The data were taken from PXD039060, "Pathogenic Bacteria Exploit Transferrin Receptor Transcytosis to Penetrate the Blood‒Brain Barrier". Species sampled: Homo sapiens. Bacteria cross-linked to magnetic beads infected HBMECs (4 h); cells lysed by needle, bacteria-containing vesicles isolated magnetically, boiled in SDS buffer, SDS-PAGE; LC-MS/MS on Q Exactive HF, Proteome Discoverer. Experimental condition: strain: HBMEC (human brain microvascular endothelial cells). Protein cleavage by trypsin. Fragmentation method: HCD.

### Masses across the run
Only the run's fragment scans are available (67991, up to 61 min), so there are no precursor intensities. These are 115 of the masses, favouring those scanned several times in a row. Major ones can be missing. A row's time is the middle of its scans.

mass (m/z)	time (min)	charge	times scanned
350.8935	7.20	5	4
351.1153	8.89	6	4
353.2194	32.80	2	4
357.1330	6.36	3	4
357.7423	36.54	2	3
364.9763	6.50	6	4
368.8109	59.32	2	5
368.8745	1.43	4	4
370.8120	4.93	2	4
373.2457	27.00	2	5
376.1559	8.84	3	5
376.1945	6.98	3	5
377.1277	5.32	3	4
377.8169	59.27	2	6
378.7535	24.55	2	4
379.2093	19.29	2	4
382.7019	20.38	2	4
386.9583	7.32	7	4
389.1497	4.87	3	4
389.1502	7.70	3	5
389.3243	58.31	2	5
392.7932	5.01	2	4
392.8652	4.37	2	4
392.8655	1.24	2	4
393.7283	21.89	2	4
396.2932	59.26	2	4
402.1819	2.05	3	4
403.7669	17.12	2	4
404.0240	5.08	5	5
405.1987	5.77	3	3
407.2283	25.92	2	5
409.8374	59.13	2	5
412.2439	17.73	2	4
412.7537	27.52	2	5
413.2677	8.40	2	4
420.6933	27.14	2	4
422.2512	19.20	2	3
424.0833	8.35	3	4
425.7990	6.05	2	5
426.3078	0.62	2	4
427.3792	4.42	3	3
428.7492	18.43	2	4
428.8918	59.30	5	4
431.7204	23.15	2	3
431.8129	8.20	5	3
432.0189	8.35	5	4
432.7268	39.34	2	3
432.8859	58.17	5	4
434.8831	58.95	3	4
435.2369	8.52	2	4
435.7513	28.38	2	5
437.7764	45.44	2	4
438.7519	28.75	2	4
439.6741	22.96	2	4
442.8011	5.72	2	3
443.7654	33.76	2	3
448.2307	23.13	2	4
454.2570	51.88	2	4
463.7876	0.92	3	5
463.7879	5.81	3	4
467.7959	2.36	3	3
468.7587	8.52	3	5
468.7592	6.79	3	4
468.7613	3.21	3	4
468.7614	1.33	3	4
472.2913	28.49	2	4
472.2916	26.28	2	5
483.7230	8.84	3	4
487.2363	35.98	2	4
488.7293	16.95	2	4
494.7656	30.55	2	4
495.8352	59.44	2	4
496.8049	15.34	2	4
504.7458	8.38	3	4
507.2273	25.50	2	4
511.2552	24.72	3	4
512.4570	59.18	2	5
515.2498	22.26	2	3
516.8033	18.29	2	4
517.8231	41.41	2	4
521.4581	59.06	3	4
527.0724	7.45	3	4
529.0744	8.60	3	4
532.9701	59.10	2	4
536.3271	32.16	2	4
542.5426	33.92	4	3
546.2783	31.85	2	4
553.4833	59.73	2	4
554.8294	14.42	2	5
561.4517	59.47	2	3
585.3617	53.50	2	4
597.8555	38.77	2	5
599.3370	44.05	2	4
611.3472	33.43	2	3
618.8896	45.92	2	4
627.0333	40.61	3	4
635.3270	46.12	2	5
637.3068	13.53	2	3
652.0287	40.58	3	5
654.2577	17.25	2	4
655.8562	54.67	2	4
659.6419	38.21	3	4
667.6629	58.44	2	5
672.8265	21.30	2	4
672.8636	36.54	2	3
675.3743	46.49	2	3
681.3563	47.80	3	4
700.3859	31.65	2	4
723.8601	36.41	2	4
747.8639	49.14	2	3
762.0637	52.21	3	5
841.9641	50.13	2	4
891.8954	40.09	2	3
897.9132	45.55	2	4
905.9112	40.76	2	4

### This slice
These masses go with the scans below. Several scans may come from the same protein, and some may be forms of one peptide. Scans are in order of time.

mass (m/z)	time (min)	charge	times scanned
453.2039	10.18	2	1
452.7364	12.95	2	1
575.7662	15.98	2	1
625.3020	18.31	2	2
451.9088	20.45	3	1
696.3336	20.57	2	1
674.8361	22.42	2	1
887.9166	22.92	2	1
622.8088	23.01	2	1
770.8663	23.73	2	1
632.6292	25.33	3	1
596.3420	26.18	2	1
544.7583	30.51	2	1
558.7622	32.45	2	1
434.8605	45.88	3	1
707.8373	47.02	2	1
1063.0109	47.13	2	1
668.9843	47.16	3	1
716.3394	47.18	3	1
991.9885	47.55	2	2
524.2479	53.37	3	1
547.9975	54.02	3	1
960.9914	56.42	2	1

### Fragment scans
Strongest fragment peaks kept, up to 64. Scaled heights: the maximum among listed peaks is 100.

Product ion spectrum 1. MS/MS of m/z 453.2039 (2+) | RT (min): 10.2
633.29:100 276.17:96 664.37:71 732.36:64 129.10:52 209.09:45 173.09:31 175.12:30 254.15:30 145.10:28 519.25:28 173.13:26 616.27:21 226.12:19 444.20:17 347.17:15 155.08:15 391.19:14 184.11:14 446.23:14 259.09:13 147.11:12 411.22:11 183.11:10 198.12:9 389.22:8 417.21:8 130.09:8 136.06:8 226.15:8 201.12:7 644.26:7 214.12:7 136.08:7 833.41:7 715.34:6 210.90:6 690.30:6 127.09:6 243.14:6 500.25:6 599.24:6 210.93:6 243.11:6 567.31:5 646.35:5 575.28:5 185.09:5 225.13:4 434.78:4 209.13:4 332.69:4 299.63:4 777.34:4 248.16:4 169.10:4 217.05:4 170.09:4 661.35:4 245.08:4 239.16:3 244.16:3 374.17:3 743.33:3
Annotation:
y1: 175.12
y3: 347.17
precursor-H2O^2: 444.20
y4: 446.23
y5: 575.28
y6: 690.30
y7: 777.34
Hits:
1) QSDEVGDR (fairly high)
Protein: Alpha-taxilin (TXLNA, P40222)
Likely also present: ATVNQDTR, charge 2, m/z 452.73; its peaks: b2 173.09, y2 276.17, y3 391.19, y4 519.25, y5 633.29, y6 732.36, y7 833.41

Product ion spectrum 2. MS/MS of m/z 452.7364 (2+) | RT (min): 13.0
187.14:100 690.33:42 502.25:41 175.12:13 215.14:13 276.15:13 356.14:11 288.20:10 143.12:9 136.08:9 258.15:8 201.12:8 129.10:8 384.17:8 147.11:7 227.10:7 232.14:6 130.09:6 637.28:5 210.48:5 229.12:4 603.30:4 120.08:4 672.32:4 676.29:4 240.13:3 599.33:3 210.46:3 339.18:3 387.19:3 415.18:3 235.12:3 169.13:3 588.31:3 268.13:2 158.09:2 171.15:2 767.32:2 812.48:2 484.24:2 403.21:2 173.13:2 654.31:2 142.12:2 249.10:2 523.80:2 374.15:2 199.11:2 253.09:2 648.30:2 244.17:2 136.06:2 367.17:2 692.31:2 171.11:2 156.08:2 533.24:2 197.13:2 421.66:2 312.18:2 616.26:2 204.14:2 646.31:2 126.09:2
Annotation:
y1-H2O: 129.10
y1-NH3: 130.09
y1: 147.11
internal-TP-CO: 171.11
internal-LS-CO: 173.13
a2: 187.14
b2-H2O: 197.13
internal-TP: 199.11
internal-LS: 201.12
b2: 215.14
internal-PE: 227.10
y2-H2O: 258.15
y2: 276.15
internal-PEE: 356.14
y3-H2O: 387.19
internal-STPE: 415.18
y4-H2O: 484.24
y4: 502.25
y5: 603.30
y6-H2O: 672.32
y6: 690.33
Hits:
1) TLSTPEEK (high)
Protein: Alpha-taxilin (TXLNA, P40222) (or a close relative)

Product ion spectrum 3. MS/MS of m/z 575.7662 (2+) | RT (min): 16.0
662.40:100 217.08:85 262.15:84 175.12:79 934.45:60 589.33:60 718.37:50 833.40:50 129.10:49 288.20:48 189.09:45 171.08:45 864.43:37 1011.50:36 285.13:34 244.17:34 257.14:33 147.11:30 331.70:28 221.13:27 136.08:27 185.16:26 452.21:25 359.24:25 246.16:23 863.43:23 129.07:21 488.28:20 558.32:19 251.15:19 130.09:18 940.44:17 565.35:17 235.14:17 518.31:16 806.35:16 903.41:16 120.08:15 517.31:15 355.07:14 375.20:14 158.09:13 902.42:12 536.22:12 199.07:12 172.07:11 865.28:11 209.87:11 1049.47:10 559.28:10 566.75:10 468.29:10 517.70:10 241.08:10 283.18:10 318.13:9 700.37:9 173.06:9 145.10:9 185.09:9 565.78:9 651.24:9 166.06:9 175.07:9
Annotation:
y1-NH3: 158.09
y1: 175.12
a2: 189.09
b2-H2O: 199.07
b2: 217.08
y2: 246.16
b3: 318.13
y3: 359.24
y4: 488.28
y5: 589.33
y6-H2O: 700.37
y6: 718.37
y7: 833.40
y8: 934.45
y9: 1049.47
Hits:
1) TDTDETELAR (high)
Protein: Eukaryotic translation initiation factor 2 subunit 1 (EIF2S1, P05198)

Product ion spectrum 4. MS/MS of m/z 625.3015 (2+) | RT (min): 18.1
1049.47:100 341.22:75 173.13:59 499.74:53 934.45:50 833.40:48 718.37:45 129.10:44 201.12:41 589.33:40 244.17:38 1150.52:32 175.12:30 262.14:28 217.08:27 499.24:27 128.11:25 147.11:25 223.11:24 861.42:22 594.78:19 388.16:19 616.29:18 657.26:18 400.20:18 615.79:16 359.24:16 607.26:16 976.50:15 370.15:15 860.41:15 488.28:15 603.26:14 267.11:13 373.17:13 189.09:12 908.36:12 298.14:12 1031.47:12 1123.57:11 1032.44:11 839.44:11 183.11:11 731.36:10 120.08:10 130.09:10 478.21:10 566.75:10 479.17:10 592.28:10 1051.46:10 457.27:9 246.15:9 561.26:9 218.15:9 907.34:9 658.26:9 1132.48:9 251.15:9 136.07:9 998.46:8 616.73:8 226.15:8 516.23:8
Against scan 3, this peptide measures about 99.07 Da heavier. Shared peaks include that scan's y2, y3, y4, y5, y6, y7, y8 and y9.
Annotation:
a2: 173.13
y1: 175.12
b2-H2O: 183.11
internal-TD-CO: 189.09
b2: 201.12
internal-TD: 217.08
y2: 246.15
b3-H2O: 298.14
y3: 359.24
y4: 488.28
y5: 589.33
precursor-H2O^2: 616.29
y6: 718.37
y7: 833.40
y8: 934.45
y9-H2O: 1031.47
y9-NH3: 1032.44
y9: 1049.47
y10: 1150.52
Hits:
1) VTDTDETELAR (high)
Protein: Eukaryotic translation initiation factor 2 subunit 1 (EIF2S1, P05198)

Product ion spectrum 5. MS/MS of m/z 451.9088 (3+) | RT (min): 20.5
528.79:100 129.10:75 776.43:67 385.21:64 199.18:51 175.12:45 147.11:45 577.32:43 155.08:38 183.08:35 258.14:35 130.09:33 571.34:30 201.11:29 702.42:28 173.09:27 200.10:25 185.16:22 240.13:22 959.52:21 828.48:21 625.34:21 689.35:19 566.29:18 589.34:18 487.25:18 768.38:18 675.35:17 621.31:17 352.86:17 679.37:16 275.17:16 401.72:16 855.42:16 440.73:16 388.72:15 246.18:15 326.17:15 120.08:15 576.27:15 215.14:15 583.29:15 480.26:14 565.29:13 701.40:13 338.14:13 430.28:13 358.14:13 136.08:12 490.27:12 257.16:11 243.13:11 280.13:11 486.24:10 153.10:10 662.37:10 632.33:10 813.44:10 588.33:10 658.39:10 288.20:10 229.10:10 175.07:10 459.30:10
Annotation:
y1-H2O: 129.10
y1-NH3: 130.09
y1: 147.11
a2: 173.09
b2-H2O: 183.08
y2: 246.18
b3-H2O: 280.13
internal-PEV: 326.17
y9^3: 352.86
internal-PME: 358.14
y10^3: 385.21
y8^2: 480.26
internal-PMEK: 486.24
y9^2: 528.79
y5: 571.34
y10^2: 577.32
internal-PPMEK: 583.29
y7: 828.48
y8: 959.52
Hits:
1) EAPPMEKPEVVK (high)
Protein: Small ribosomal subunit protein uS19 (RPS15, P62841)

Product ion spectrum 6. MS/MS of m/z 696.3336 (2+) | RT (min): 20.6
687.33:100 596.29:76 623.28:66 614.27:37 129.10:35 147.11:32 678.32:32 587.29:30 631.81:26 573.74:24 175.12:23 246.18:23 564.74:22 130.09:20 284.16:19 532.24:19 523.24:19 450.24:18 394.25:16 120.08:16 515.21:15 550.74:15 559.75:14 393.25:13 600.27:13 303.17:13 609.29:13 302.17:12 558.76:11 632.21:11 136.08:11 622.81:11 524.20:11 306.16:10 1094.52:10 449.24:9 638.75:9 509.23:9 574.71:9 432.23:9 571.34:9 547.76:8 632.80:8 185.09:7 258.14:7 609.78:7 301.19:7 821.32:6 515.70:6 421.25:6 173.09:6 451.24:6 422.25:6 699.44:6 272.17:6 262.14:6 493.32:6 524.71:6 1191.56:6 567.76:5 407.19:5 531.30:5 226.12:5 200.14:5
Relative to scan 5, the neutral mass is about 37.95 Da heavier. Shared peaks include scan 5's y1, y2 and y5. Moved by the same mass, divided by the ion's charge: scan 5's y9^2 to 547.76, y10^2 to 596.29.
Annotation:
y1-H2O: 129.10
y1-NH3: 130.09
y1: 147.11
a2: 173.09
y2: 246.18
b9-H2O^2: 515.21
b9-NH3^2: 515.70
y9^2: 547.76
b10-H2O^2: 564.74
y5: 571.34
b10^2: 573.74
y10-H2O^2: 587.29
y10^2: 596.29
b11-H2O^2: 614.27
y11-H2O^2: 622.81
b11^2: 623.28
y11^2: 631.81
precursor-H2O^2: 687.33
y6: 699.44
b7: 821.32
y9: 1094.52
Hits:
1) EAPPMEKPEVVK with a calcium ion in place of two protons (+37.947 Da); the site is not settled (fairly high)
Protein: Small ribosomal subunit protein uS19 (RPS15, P62841)

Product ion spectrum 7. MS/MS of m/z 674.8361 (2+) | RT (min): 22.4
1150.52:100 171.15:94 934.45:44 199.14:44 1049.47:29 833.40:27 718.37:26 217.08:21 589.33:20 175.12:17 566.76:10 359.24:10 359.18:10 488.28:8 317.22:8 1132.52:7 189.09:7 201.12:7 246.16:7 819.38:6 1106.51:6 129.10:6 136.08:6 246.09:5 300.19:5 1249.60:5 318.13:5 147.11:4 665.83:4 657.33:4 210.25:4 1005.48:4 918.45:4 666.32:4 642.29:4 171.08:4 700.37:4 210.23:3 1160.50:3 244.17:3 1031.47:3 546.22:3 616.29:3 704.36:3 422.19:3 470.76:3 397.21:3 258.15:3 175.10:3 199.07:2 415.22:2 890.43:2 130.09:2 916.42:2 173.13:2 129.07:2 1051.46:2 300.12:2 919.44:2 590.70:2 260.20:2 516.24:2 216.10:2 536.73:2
Against scan 4, the neutral mass is about 99.07 Da heavier. Shared peaks include scan 4's y3, y4, y5, y6, y7, y8, y9 and y10. Shifted by that mass: that scan's b2 to 300.19 (b3 here).
Annotation:
a2: 171.15
internal-VT-CO: 173.13
y1: 175.12
internal-TD-CO: 189.09
internal-TD-H2O: 199.07
b2: 199.14
internal-VT: 201.12
internal-TD: 217.08
y2: 246.16
internal-TDT-H2O: 300.12
b3: 300.19
internal-TDT: 318.13
y3: 359.24
b4-H2O: 397.21
b4: 415.22
y4: 488.28
y9-H2O^2: 516.24
y10-H2O^2: 566.76
y5: 589.33
y11-H2O^2: 616.29
precursor-H2O^2: 665.83
precursor-NH3^2: 666.32
y6: 718.37
y7: 833.40
y8: 934.45
y9-H2O: 1031.47
y9: 1049.47
y10-H2O: 1132.52
y10: 1150.52
y11: 1249.60
Hits:
1) VVTDTDETELAR (high)
Protein: Eukaryotic translation initiation factor 2 subunit 1 (EIF2S1, P05198)

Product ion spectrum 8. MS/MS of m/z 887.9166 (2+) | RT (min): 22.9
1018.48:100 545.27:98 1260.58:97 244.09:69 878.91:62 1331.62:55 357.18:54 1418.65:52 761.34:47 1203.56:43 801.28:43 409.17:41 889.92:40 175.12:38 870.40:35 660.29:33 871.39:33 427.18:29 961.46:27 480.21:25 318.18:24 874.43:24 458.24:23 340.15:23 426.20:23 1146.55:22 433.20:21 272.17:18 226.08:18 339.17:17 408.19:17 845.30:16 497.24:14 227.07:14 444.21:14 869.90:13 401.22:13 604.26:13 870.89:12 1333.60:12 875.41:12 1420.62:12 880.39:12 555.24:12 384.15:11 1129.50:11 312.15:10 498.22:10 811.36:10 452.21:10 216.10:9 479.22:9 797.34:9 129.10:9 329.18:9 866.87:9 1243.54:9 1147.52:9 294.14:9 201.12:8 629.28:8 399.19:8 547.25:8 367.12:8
Annotation:
y1: 175.12
internal-LS: 201.12
a2: 216.10
b2-H2O: 226.08
b2-NH3: 227.07
b2: 244.09
a3: 329.18
b3-H2O: 339.17
b3-NH3: 340.15
b3: 357.18
b4-H2O: 426.20
b4-NH3: 427.18
b4: 444.21
y4: 458.24
b5-H2O: 497.24
b5-NH3: 498.22
y5: 545.27
b6-NH3: 555.24
b7: 629.28
y6: 660.29
y7: 761.34
b9-NH3: 797.34
y8: 874.43
precursor-H2O^2: 878.91
y9: 961.46
y10: 1018.48
y11: 1146.55
y12: 1203.56
y13: 1260.58
y14: 1331.62
y15: 1418.65
Hits:
1) QDLSAGGQGSLTDSGPER (high)
Protein: Alpha-taxilin (TXLNA, P40222)

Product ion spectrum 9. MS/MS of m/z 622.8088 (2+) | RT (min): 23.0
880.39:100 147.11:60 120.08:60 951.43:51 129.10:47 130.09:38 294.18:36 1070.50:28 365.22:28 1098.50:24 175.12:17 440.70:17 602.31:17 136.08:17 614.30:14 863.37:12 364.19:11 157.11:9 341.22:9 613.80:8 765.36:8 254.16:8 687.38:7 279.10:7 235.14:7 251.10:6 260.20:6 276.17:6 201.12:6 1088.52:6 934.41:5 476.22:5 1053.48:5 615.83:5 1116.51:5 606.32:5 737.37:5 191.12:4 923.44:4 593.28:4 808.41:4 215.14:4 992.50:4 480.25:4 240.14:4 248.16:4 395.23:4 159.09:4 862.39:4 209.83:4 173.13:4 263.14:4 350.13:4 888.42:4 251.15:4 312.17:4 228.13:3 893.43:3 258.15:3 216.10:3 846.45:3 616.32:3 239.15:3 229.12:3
Annotation:
F immonium: 120.08
y1-H2O: 129.10
y1-NH3: 130.09
Y immonium: 136.08
y1: 147.11
internal-YD-CO: 251.10
b2: 254.16
y2-H2O: 276.17
internal-YD: 279.10
y2: 294.18
internal-AYD: 350.13
y3: 365.22
b8^2: 440.70
b9^2: 476.22
y4: 480.25
b6: 602.31
precursor-H2O^2: 613.80
precursor-NH3^2: 614.30
a7: 737.37
b7: 765.36
b8-H2O: 862.39
b8-NH3: 863.37
b8: 880.39
a9: 923.44
b9: 951.43
a10: 1070.50
b10: 1098.50
Hits:
1) RPGYGAYDAFK (high)
Protein: Eukaryotic translation initiation factor 2 subunit 1 (EIF2S1, P05198)

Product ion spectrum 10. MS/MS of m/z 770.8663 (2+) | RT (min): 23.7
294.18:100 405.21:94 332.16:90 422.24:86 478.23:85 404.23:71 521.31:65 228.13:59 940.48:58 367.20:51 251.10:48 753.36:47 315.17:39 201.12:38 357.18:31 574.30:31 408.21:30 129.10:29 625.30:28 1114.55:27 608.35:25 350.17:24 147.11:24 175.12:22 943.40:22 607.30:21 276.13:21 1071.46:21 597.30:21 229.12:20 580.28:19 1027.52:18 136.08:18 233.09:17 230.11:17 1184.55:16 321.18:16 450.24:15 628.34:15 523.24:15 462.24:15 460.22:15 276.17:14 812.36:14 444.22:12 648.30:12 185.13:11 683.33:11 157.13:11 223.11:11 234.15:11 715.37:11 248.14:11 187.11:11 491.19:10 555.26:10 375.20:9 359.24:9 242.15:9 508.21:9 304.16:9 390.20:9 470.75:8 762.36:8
Annotation:
y1: 175.12
a2: 201.12
b2: 229.12
y2: 304.16
b3: 357.18
y4: 555.26
y10-NH3^2: 648.30
y5: 683.33
y6: 812.36
y7: 943.40
y8: 1071.46
y9: 1184.55
Hits:
1) DIQLQMEQHNER (fairly high)
Protein: Alpha-taxilin (TXLNA, P40222)

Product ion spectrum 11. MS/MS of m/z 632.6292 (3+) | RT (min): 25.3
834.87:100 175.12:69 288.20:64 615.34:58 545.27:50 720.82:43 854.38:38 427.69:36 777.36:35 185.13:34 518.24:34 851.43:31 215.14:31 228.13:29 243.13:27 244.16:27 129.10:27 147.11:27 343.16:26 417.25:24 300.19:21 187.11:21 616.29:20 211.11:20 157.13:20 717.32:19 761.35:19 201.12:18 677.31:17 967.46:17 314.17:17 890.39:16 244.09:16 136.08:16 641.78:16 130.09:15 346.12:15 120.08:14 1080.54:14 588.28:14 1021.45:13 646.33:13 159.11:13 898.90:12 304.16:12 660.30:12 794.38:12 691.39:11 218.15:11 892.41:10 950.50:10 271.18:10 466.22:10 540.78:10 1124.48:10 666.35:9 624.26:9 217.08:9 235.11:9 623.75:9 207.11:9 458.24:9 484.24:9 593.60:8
Annotation: -
Hits: not identified

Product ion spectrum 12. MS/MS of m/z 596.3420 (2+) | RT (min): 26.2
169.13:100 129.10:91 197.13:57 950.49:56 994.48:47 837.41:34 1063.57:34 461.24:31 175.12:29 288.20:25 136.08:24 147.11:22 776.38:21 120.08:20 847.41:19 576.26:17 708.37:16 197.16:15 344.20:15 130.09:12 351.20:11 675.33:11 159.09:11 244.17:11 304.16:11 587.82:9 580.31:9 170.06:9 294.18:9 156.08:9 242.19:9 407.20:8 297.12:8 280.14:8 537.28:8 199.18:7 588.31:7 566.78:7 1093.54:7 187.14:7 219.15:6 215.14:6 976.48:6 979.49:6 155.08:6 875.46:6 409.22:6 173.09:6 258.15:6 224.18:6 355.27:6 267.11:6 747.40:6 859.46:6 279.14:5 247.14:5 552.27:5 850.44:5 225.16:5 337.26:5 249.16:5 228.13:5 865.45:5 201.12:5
Annotation:
Y immonium: 136.08
y1: 175.12
b2-H2O: 224.18
b2-NH3: 225.16
b2: 242.19
y2: 288.20
b3-H2O: 337.26
b3: 355.27
y4: 580.31
y5: 708.37
y6: 837.41
y7: 950.49
y8: 1063.57
Hits:
1) KLIEQYELR (high)
Protein: Alpha-taxilin (TXLNA, P40222)

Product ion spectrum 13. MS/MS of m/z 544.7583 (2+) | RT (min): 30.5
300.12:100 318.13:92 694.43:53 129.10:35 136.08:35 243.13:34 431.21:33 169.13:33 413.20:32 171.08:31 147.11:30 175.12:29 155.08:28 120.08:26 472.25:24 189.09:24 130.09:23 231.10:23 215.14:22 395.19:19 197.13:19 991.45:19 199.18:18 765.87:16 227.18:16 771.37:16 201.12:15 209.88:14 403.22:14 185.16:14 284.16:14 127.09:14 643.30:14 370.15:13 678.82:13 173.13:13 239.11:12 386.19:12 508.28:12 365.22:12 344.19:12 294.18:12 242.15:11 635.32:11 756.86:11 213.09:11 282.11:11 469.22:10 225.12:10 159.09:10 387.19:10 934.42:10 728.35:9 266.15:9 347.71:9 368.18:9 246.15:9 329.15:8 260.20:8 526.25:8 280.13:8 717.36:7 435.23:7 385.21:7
Compared with scan 9, the neutral mass is about 156.10 Da lighter. Recurring here: that scan's y1, y2 and y3.
Annotation:
F immonium: 120.08
a2: 127.09
y1-H2O: 129.10
y1-NH3: 130.09
Y immonium: 136.08
y1: 147.11
b2: 155.08
y2: 294.18
y3: 365.22
y7^2: 386.19
y5: 643.30
y7: 771.37
y8: 934.42
y9: 991.45
Hits:
1) PGYGAYDAFK (high)
Protein: Eukaryotic translation initiation factor 2 subunit 1 (EIF2S1, P05198)

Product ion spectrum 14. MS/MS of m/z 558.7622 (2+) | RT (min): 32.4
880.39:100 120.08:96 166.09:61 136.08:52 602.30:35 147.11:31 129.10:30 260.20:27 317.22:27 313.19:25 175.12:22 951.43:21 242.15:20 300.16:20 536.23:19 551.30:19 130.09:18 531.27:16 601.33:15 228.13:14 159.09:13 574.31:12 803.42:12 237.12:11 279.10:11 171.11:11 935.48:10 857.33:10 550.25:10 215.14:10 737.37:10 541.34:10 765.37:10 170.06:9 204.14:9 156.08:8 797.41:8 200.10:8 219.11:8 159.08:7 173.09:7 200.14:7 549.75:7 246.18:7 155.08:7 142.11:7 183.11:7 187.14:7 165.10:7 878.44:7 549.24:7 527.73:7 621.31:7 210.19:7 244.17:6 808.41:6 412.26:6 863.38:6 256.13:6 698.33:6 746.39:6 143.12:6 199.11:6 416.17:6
Against scan 9, this peptide measures about 128.09 Da lighter. Shared peaks include that scan's b6, b7, b8 and b9. Shifted by that mass: that scan's y2 to 166.09 (y1 here), y3 to 237.12 (y2 here).
Annotation:
F immonium: 120.08
Y immonium: 136.08
internal-PG: 155.08
y1: 166.09
y2-H2O: 219.11
y2: 237.12
internal-YD: 279.10
b5: 531.27
precursor-H2O^2: 549.75
precursor-NH3^2: 550.25
a6: 574.31
b6: 602.30
a7: 737.37
b7: 765.37
b8: 880.39
b9: 951.43
Hits:
1) RPGYGAYDAF (high)
Protein: Eukaryotic translation initiation factor 2 subunit 1 (EIF2S1, P05198)

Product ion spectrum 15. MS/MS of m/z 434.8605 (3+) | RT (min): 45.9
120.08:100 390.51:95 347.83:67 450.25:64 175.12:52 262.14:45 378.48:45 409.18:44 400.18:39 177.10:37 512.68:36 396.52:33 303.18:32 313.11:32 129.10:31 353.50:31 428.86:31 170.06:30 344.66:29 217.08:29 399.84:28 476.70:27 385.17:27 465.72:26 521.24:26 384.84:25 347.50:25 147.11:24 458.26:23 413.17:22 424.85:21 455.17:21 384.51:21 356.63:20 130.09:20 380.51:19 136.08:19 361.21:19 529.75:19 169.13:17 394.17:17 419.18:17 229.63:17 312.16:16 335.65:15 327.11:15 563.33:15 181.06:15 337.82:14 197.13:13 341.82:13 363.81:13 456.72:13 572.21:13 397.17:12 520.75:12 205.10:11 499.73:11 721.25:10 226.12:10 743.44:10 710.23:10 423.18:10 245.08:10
Annotation:
F immonium: 120.08
y1: 175.12
a2: 217.08
b2: 245.08
y2: 303.18
y8^3: 353.50
y9^3: 396.52
y6-H2O^2: 400.18
y6^2: 409.18
precursor-H2O^3: 428.86
y3: 450.25
y7-H2O^2: 456.72
y7^2: 465.72
y8-H2O^2: 520.75
y8-NH3^2: 521.24
y8^2: 529.75
y4: 563.33
Hits:
1) DEQLESLFQR and a calcium ion in place of two protons (+37.947 Da), position not fixed by the fragments (fairly high)
Protein: Eukaryotic translation initiation factor 2 subunit 1 (EIF2S1, P05198)

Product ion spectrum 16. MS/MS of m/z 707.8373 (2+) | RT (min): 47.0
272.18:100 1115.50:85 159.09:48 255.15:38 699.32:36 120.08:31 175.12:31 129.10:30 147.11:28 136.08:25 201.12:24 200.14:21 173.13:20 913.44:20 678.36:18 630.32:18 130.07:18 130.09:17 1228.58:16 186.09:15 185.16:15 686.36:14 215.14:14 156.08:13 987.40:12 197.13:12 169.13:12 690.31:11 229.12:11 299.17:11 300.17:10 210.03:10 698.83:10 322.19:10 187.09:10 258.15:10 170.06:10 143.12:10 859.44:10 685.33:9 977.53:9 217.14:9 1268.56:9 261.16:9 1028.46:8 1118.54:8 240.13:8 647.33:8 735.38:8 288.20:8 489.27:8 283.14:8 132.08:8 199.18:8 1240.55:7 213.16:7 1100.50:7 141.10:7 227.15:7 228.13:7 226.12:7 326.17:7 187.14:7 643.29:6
Annotation:
y1-H2O: 129.10
y1-NH3: 130.09
y1: 147.11
W immonium: 159.09
a2: 272.18
b2: 300.17
precursor-H2O^2: 698.83
precursor-NH3^2: 699.32
y7: 913.44
y8: 1028.46
b9-NH3: 1100.50
y9: 1115.50
y10: 1228.58
b10: 1268.56
Hits:
1) WISDWNLTTEK with a sodium ion in place of a proton (+21.982 Da); the site is not settled (fairly high)
Protein: Eukaryotic translation initiation factor 3 subunit M (EIF3M, Q7L2H7)

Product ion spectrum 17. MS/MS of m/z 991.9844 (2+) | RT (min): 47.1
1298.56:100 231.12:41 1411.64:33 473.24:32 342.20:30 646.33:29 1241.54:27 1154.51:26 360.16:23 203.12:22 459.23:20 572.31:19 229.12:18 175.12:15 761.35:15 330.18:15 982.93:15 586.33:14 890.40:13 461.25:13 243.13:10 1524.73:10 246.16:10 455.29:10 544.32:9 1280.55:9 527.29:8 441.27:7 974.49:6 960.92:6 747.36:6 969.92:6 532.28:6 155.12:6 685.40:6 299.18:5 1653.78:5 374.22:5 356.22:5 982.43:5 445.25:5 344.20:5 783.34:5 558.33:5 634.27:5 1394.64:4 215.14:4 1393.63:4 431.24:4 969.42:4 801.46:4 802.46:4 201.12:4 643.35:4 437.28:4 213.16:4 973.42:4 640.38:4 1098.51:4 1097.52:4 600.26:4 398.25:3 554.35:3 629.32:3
Annotation:
y1: 175.12
internal-VE-CO: 201.12
a2: 203.12
internal-EL-CO: 215.14
internal-VE: 229.12
b2: 231.12
internal-EL: 243.13
y2: 246.16
b3: 330.18
internal-VEL: 342.20
internal-ELL: 356.22
internal-MVE: 360.16
y3: 374.22
a4: 431.24
internal-VELL: 455.29
b4: 459.23
y4: 461.25
internal-MVEL: 473.24
y5: 532.28
a5: 544.32
b5: 572.31
y6: 646.33
b6: 685.40
y7: 761.35
y8: 890.40
y10: 1154.51
y11: 1241.54
y12-H2O: 1280.55
y12: 1298.56
y13-H2O: 1393.63
y13-H2O isotope: 1394.64
y13: 1411.64
y14: 1524.73
y15: 1653.78
Hits:
1) VMVELLGSYTEDNASQAR (high)
Protein: Eukaryotic translation initiation factor 3 subunit M (EIF3M, Q7L2H7)

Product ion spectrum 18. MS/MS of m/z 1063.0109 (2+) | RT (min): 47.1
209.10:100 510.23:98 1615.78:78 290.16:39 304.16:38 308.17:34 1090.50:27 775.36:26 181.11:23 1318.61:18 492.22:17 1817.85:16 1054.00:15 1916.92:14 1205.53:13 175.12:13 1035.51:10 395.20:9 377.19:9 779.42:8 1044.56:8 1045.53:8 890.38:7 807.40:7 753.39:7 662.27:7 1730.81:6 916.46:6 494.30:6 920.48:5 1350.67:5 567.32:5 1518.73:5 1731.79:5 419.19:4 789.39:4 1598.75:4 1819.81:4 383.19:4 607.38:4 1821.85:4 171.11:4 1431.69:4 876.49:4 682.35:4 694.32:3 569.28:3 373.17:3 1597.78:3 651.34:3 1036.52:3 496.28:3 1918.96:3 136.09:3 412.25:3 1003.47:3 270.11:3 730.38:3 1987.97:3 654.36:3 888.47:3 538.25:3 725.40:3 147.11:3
Annotation:
internal-AV: 171.11
y1: 175.12
a2: 181.11
b2: 209.10
b3-H2O: 290.16
y2: 304.16
b3: 308.17
internal-AVSD: 373.17
b4-H2O: 377.19
b4: 395.20
y3: 419.19
b5-H2O: 492.22
b5: 510.23
y5: 662.27
b7: 694.32
y6: 775.36
b15^2: 789.39
b8: 807.40
y7: 890.38
b9: 920.48
y8: 1003.47
b10: 1035.51
precursor-H2O^2: 1054.00
y9: 1090.50
y10: 1205.53
y11: 1318.61
b13: 1350.67
y12: 1431.69
y13: 1518.73
y14-H2O: 1597.78
y14-NH3: 1598.75
y14: 1615.78
y15: 1730.81
y16: 1817.85
b17: 1821.85
y17: 1916.92
y18: 1987.97
Hits:
1) HAVSDPSILDSLDLNEDER (high)
Protein: Eukaryotic translation initiation factor 2 subunit 1 (EIF2S1, P05198)

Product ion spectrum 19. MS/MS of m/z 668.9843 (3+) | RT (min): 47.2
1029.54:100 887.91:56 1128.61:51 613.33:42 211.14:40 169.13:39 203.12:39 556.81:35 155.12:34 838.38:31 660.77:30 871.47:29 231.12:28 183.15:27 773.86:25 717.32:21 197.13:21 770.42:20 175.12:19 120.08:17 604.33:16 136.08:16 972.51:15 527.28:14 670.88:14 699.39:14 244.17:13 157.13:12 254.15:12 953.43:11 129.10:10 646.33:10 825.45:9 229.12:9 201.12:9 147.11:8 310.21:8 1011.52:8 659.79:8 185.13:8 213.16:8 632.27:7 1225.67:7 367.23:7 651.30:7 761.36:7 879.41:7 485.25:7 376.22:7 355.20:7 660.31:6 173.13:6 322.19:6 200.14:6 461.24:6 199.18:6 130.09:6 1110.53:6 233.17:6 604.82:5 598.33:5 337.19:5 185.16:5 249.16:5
Compared with scan 17, this peptide measures about 21.98 Da heavier. Recurring here: that scan's b2, y1, y4, y6 and y7.
Annotation:
Y immonium: 136.08
y1: 175.12
a2: 203.12
b2: 231.12
y4: 461.24
y11^2: 632.27
y6: 646.33
y12^2: 660.77
y13^2: 717.32
y7: 761.36
y14^2: 773.86
y15^2: 838.38
y16-NH3^2: 879.41
y16^2: 887.91
y17^2: 953.43
Hits:
1) VMVELLGSYTEDNASQAR and a sodium ion in place of a proton (+21.982 Da), position not fixed by the fragments (fairly high)
Protein: Eukaryotic translation initiation factor 3 subunit M (EIF3M, Q7L2H7)

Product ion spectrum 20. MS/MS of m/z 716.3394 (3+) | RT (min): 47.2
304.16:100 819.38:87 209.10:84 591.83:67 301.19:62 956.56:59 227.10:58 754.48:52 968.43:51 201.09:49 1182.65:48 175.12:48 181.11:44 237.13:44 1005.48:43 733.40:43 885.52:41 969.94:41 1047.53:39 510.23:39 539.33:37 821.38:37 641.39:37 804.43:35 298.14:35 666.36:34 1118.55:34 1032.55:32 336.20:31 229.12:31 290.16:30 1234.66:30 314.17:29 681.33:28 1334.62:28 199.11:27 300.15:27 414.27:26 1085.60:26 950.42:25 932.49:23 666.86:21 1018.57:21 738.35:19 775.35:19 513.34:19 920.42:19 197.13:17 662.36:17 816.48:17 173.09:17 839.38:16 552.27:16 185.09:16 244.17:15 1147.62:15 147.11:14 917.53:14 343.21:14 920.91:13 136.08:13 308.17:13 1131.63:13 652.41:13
Annotation:
y1: 175.12
a2: 181.11
b2: 209.10
b3-H2O: 290.16
y2: 304.16
b3: 308.17
b5: 510.23
y6: 775.35
y14^2: 819.38
y16^2: 920.42
y17^2: 969.94
y18^2: 1005.48
Hits:
1) HAVSDPSILDSLDLNEDER with a sodium ion in place of a proton (+21.982 Da) (unlocalised) (low)
Protein: Eukaryotic translation initiation factor 2 subunit 1 (EIF2S1, P05198), if the peptide is right

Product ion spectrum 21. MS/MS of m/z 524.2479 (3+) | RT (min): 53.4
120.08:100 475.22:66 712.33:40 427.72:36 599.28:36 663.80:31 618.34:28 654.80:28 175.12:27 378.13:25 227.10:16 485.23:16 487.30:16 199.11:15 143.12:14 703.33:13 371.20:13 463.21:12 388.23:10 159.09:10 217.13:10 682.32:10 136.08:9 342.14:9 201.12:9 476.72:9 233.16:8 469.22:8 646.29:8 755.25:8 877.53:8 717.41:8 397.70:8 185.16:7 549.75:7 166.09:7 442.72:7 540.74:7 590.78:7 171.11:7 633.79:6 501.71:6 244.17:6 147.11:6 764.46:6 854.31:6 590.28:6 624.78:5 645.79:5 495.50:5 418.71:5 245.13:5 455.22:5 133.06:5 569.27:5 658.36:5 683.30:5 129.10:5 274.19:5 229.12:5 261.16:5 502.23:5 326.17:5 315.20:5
Annotation:
F immonium: 120.08
y1: 175.12
internal-PE-CO: 199.11
internal-EV-CO: 201.12
a2: 217.13
internal-PE: 227.10
internal-EV: 229.12
b2: 245.13
y2: 274.19
internal-PEV: 326.17
y3-NH3: 371.20
y3: 388.23
internal-PEVE: 455.22
y12^3: 475.22
y8-NH3^2: 476.72
y8^2: 485.23
y4: 487.30
y9-H2O^2: 540.74
y9^2: 549.75
y10-H2O^2: 590.28
y10-NH3^2: 590.78
y10^2: 599.28
y5: 618.34
y11-H2O^2: 654.80
y11^2: 663.80
y12-H2O^2: 703.33
y12^2: 712.33
y6: 717.41
b6: 755.25
Hits:
1) FPEVEDVVMVNVR and a calcium ion in place of two protons (+37.947 Da), position not fixed by the fragments (fairly high)
Protein: Eukaryotic translation initiation factor 2 subunit 1 (EIF2S1, P05198)

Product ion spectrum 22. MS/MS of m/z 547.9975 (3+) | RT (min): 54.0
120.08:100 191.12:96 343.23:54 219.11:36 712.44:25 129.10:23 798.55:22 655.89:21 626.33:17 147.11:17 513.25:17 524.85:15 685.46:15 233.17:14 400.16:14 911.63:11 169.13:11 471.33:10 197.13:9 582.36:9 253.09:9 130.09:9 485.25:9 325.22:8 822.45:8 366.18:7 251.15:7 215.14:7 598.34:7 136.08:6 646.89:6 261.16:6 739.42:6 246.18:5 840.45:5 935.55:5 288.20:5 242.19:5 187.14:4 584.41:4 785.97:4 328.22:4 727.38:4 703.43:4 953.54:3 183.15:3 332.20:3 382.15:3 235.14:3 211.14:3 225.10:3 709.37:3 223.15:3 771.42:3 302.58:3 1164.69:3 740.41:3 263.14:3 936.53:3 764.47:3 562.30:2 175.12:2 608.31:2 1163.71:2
Annotation:
F immonium: 120.08
y1-H2O: 129.10
y1-NH3: 130.09
y1: 147.11
internal-PV-CO: 169.13
internal-LT-CO: 187.14
a2: 191.12
internal-PV: 197.13
internal-LT: 215.14
b2: 219.11
internal-HL-CO: 223.15
internal-DH-CO: 225.10
internal-LK: 242.19
y2: 246.18
internal-HL: 251.15
internal-DH: 253.09
internal-FL: 261.16
y3-H2O: 325.22
internal-LLT: 328.22
b3: 332.20
y3: 343.23
b6^2: 366.18
internal-FDH: 400.16
y4: 471.33
internal-LFDH: 513.25
y9^2: 524.85
y10^2: 582.36
y5: 584.41
y11-H2O^2: 646.89
y11^2: 655.89
y6: 685.46
y12-H2O^2: 703.43
y12^2: 712.44
b13-H2O^2: 739.42
y13^2: 785.97
y7: 798.55
y8: 911.63
y10: 1163.71
Hits:
1) AFLFDHLLTLKPVK (high)
Protein: Eukaryotic translation initiation factor 3 subunit M (EIF3M, Q7L2H7)

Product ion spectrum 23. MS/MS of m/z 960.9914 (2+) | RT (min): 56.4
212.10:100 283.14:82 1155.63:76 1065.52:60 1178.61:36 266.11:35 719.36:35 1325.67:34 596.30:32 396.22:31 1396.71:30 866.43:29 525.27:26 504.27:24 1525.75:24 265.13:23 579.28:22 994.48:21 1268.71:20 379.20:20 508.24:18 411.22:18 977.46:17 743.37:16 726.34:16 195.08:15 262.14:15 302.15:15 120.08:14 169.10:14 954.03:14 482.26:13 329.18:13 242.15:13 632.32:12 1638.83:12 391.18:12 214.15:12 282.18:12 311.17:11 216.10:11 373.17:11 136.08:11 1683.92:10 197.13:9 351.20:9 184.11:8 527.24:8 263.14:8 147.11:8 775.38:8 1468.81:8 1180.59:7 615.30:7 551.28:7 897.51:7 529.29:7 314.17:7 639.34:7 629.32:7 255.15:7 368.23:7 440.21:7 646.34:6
Annotation:
F immonium: 120.08
y1: 147.11
internal-PA: 169.10
a2: 184.11
b2-NH3: 195.08
b2: 212.10
internal-QL-CO: 214.15
internal-SQ: 216.10
internal-QL: 242.15
a3: 255.15
y2: 262.14
b3-H2O: 265.13
b3-NH3: 266.11
internal-PAL: 282.18
b3: 283.14
internal-SQL-H2O: 311.17
internal-ALE: 314.17
internal-SQL: 329.18
a4: 368.23
y3-H2O: 373.17
b4-NH3: 379.20
y3: 391.18
b4: 396.22
internal-PALE: 411.22
internal-PALEA: 482.26
y4: 504.27
b5-NH3: 508.24
b5: 525.27
b6-NH3: 579.28
b6: 596.30
y5-NH3: 615.30
y5: 632.32
y6: 719.36
b7-NH3: 726.34
b7: 743.37
y7: 866.43
y8-NH3: 977.46
y8: 994.48
y9: 1065.52
y10: 1178.61
y11: 1325.67
y12: 1396.71
y13: 1525.75
y14: 1638.83
Hits:
1) NPALEAFLAQFSQLEDK (high)
Protein: Torsin-1A-interacting protein 2 (TOR1AIP2, Q8NFQ8)

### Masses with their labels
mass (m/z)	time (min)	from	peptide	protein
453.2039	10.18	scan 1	QSDEVGDR	TXLNA
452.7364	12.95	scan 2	TLSTPEEK	TXLNA (or a close relative)
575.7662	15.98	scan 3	TDTDETELAR	EIF2S1
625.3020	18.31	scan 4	VTDTDETELAR	EIF2S1
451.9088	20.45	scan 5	EAPPMEKPEVVK	RPS15
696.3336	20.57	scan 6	EAPPMEKPEVVK with a calcium ion in place of two protons (+37.947 Da) (unlocalised)	RPS15
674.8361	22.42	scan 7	VVTDTDETELAR	EIF2S1
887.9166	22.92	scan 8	QDLSAGGQGSLTDSGPER	TXLNA
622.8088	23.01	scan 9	RPGYGAYDAFK	EIF2S1
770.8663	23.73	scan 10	DIQLQMEQHNER	TXLNA
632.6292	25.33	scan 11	unlabelled	-
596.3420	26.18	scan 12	KLIEQYELR	TXLNA
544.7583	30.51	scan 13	PGYGAYDAFK	EIF2S1
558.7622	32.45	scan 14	RPGYGAYDAF	EIF2S1
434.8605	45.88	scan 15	DEQLESLFQR with a calcium ion in place of two protons (+37.947 Da) (unlocalised)	EIF2S1
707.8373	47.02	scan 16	WISDWNLTTEK and a sodium ion in place of a proton (+21.982 Da), position not fixed by the fragments	EIF3M
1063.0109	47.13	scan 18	HAVSDPSILDSLDLNEDER	EIF2S1
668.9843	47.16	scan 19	VMVELLGSYTEDNASQAR with a sodium ion in place of a proton (+21.982 Da); the site is not settled	EIF3M
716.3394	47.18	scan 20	HAVSDPSILDSLDLNEDER + a sodium ion in place of a proton (+21.982 Da) (site open) (only a guess)	EIF2S1, if the peptide is right
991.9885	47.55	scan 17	VMVELLGSYTEDNASQAR	EIF3M
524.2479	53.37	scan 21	FPEVEDVVMVNVR and a calcium ion in place of two protons (+37.947 Da), position not fixed by the fragments	EIF2S1
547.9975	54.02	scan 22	AFLFDHLLTLKPVK	EIF3M
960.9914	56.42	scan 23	NPALEAFLAQFSQLEDK	TOR1AIP2

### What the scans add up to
- Scans 1, 2, 8, 10 and 12: 5 peptides of Alpha-taxilin (TXLNA, P40222). These scans cover residues 147-154, 181-188, 283-294, 311-319 and 486-503 of its 546 residues. 1 of the peptides could also come from a close relative.
- Scans 3, 4, 7, 9, 13, 14, 15, 18 and 21: 9 peptides of Eukaryotic translation initiation factor 2 subunit 1 (EIF2S1, P05198). These scans cover residues 13-25, 124-133, 144-173 and 277-288 of its 315 residues. Scan 20 may belong here too.
- Scans 16, 17, 19 and 22: 3 peptides of Eukaryotic translation initiation factor 3 subunit M (EIF3M, Q7L2H7). These scans cover residues 150-160, 184-201 and 217-230 of its 374 residues.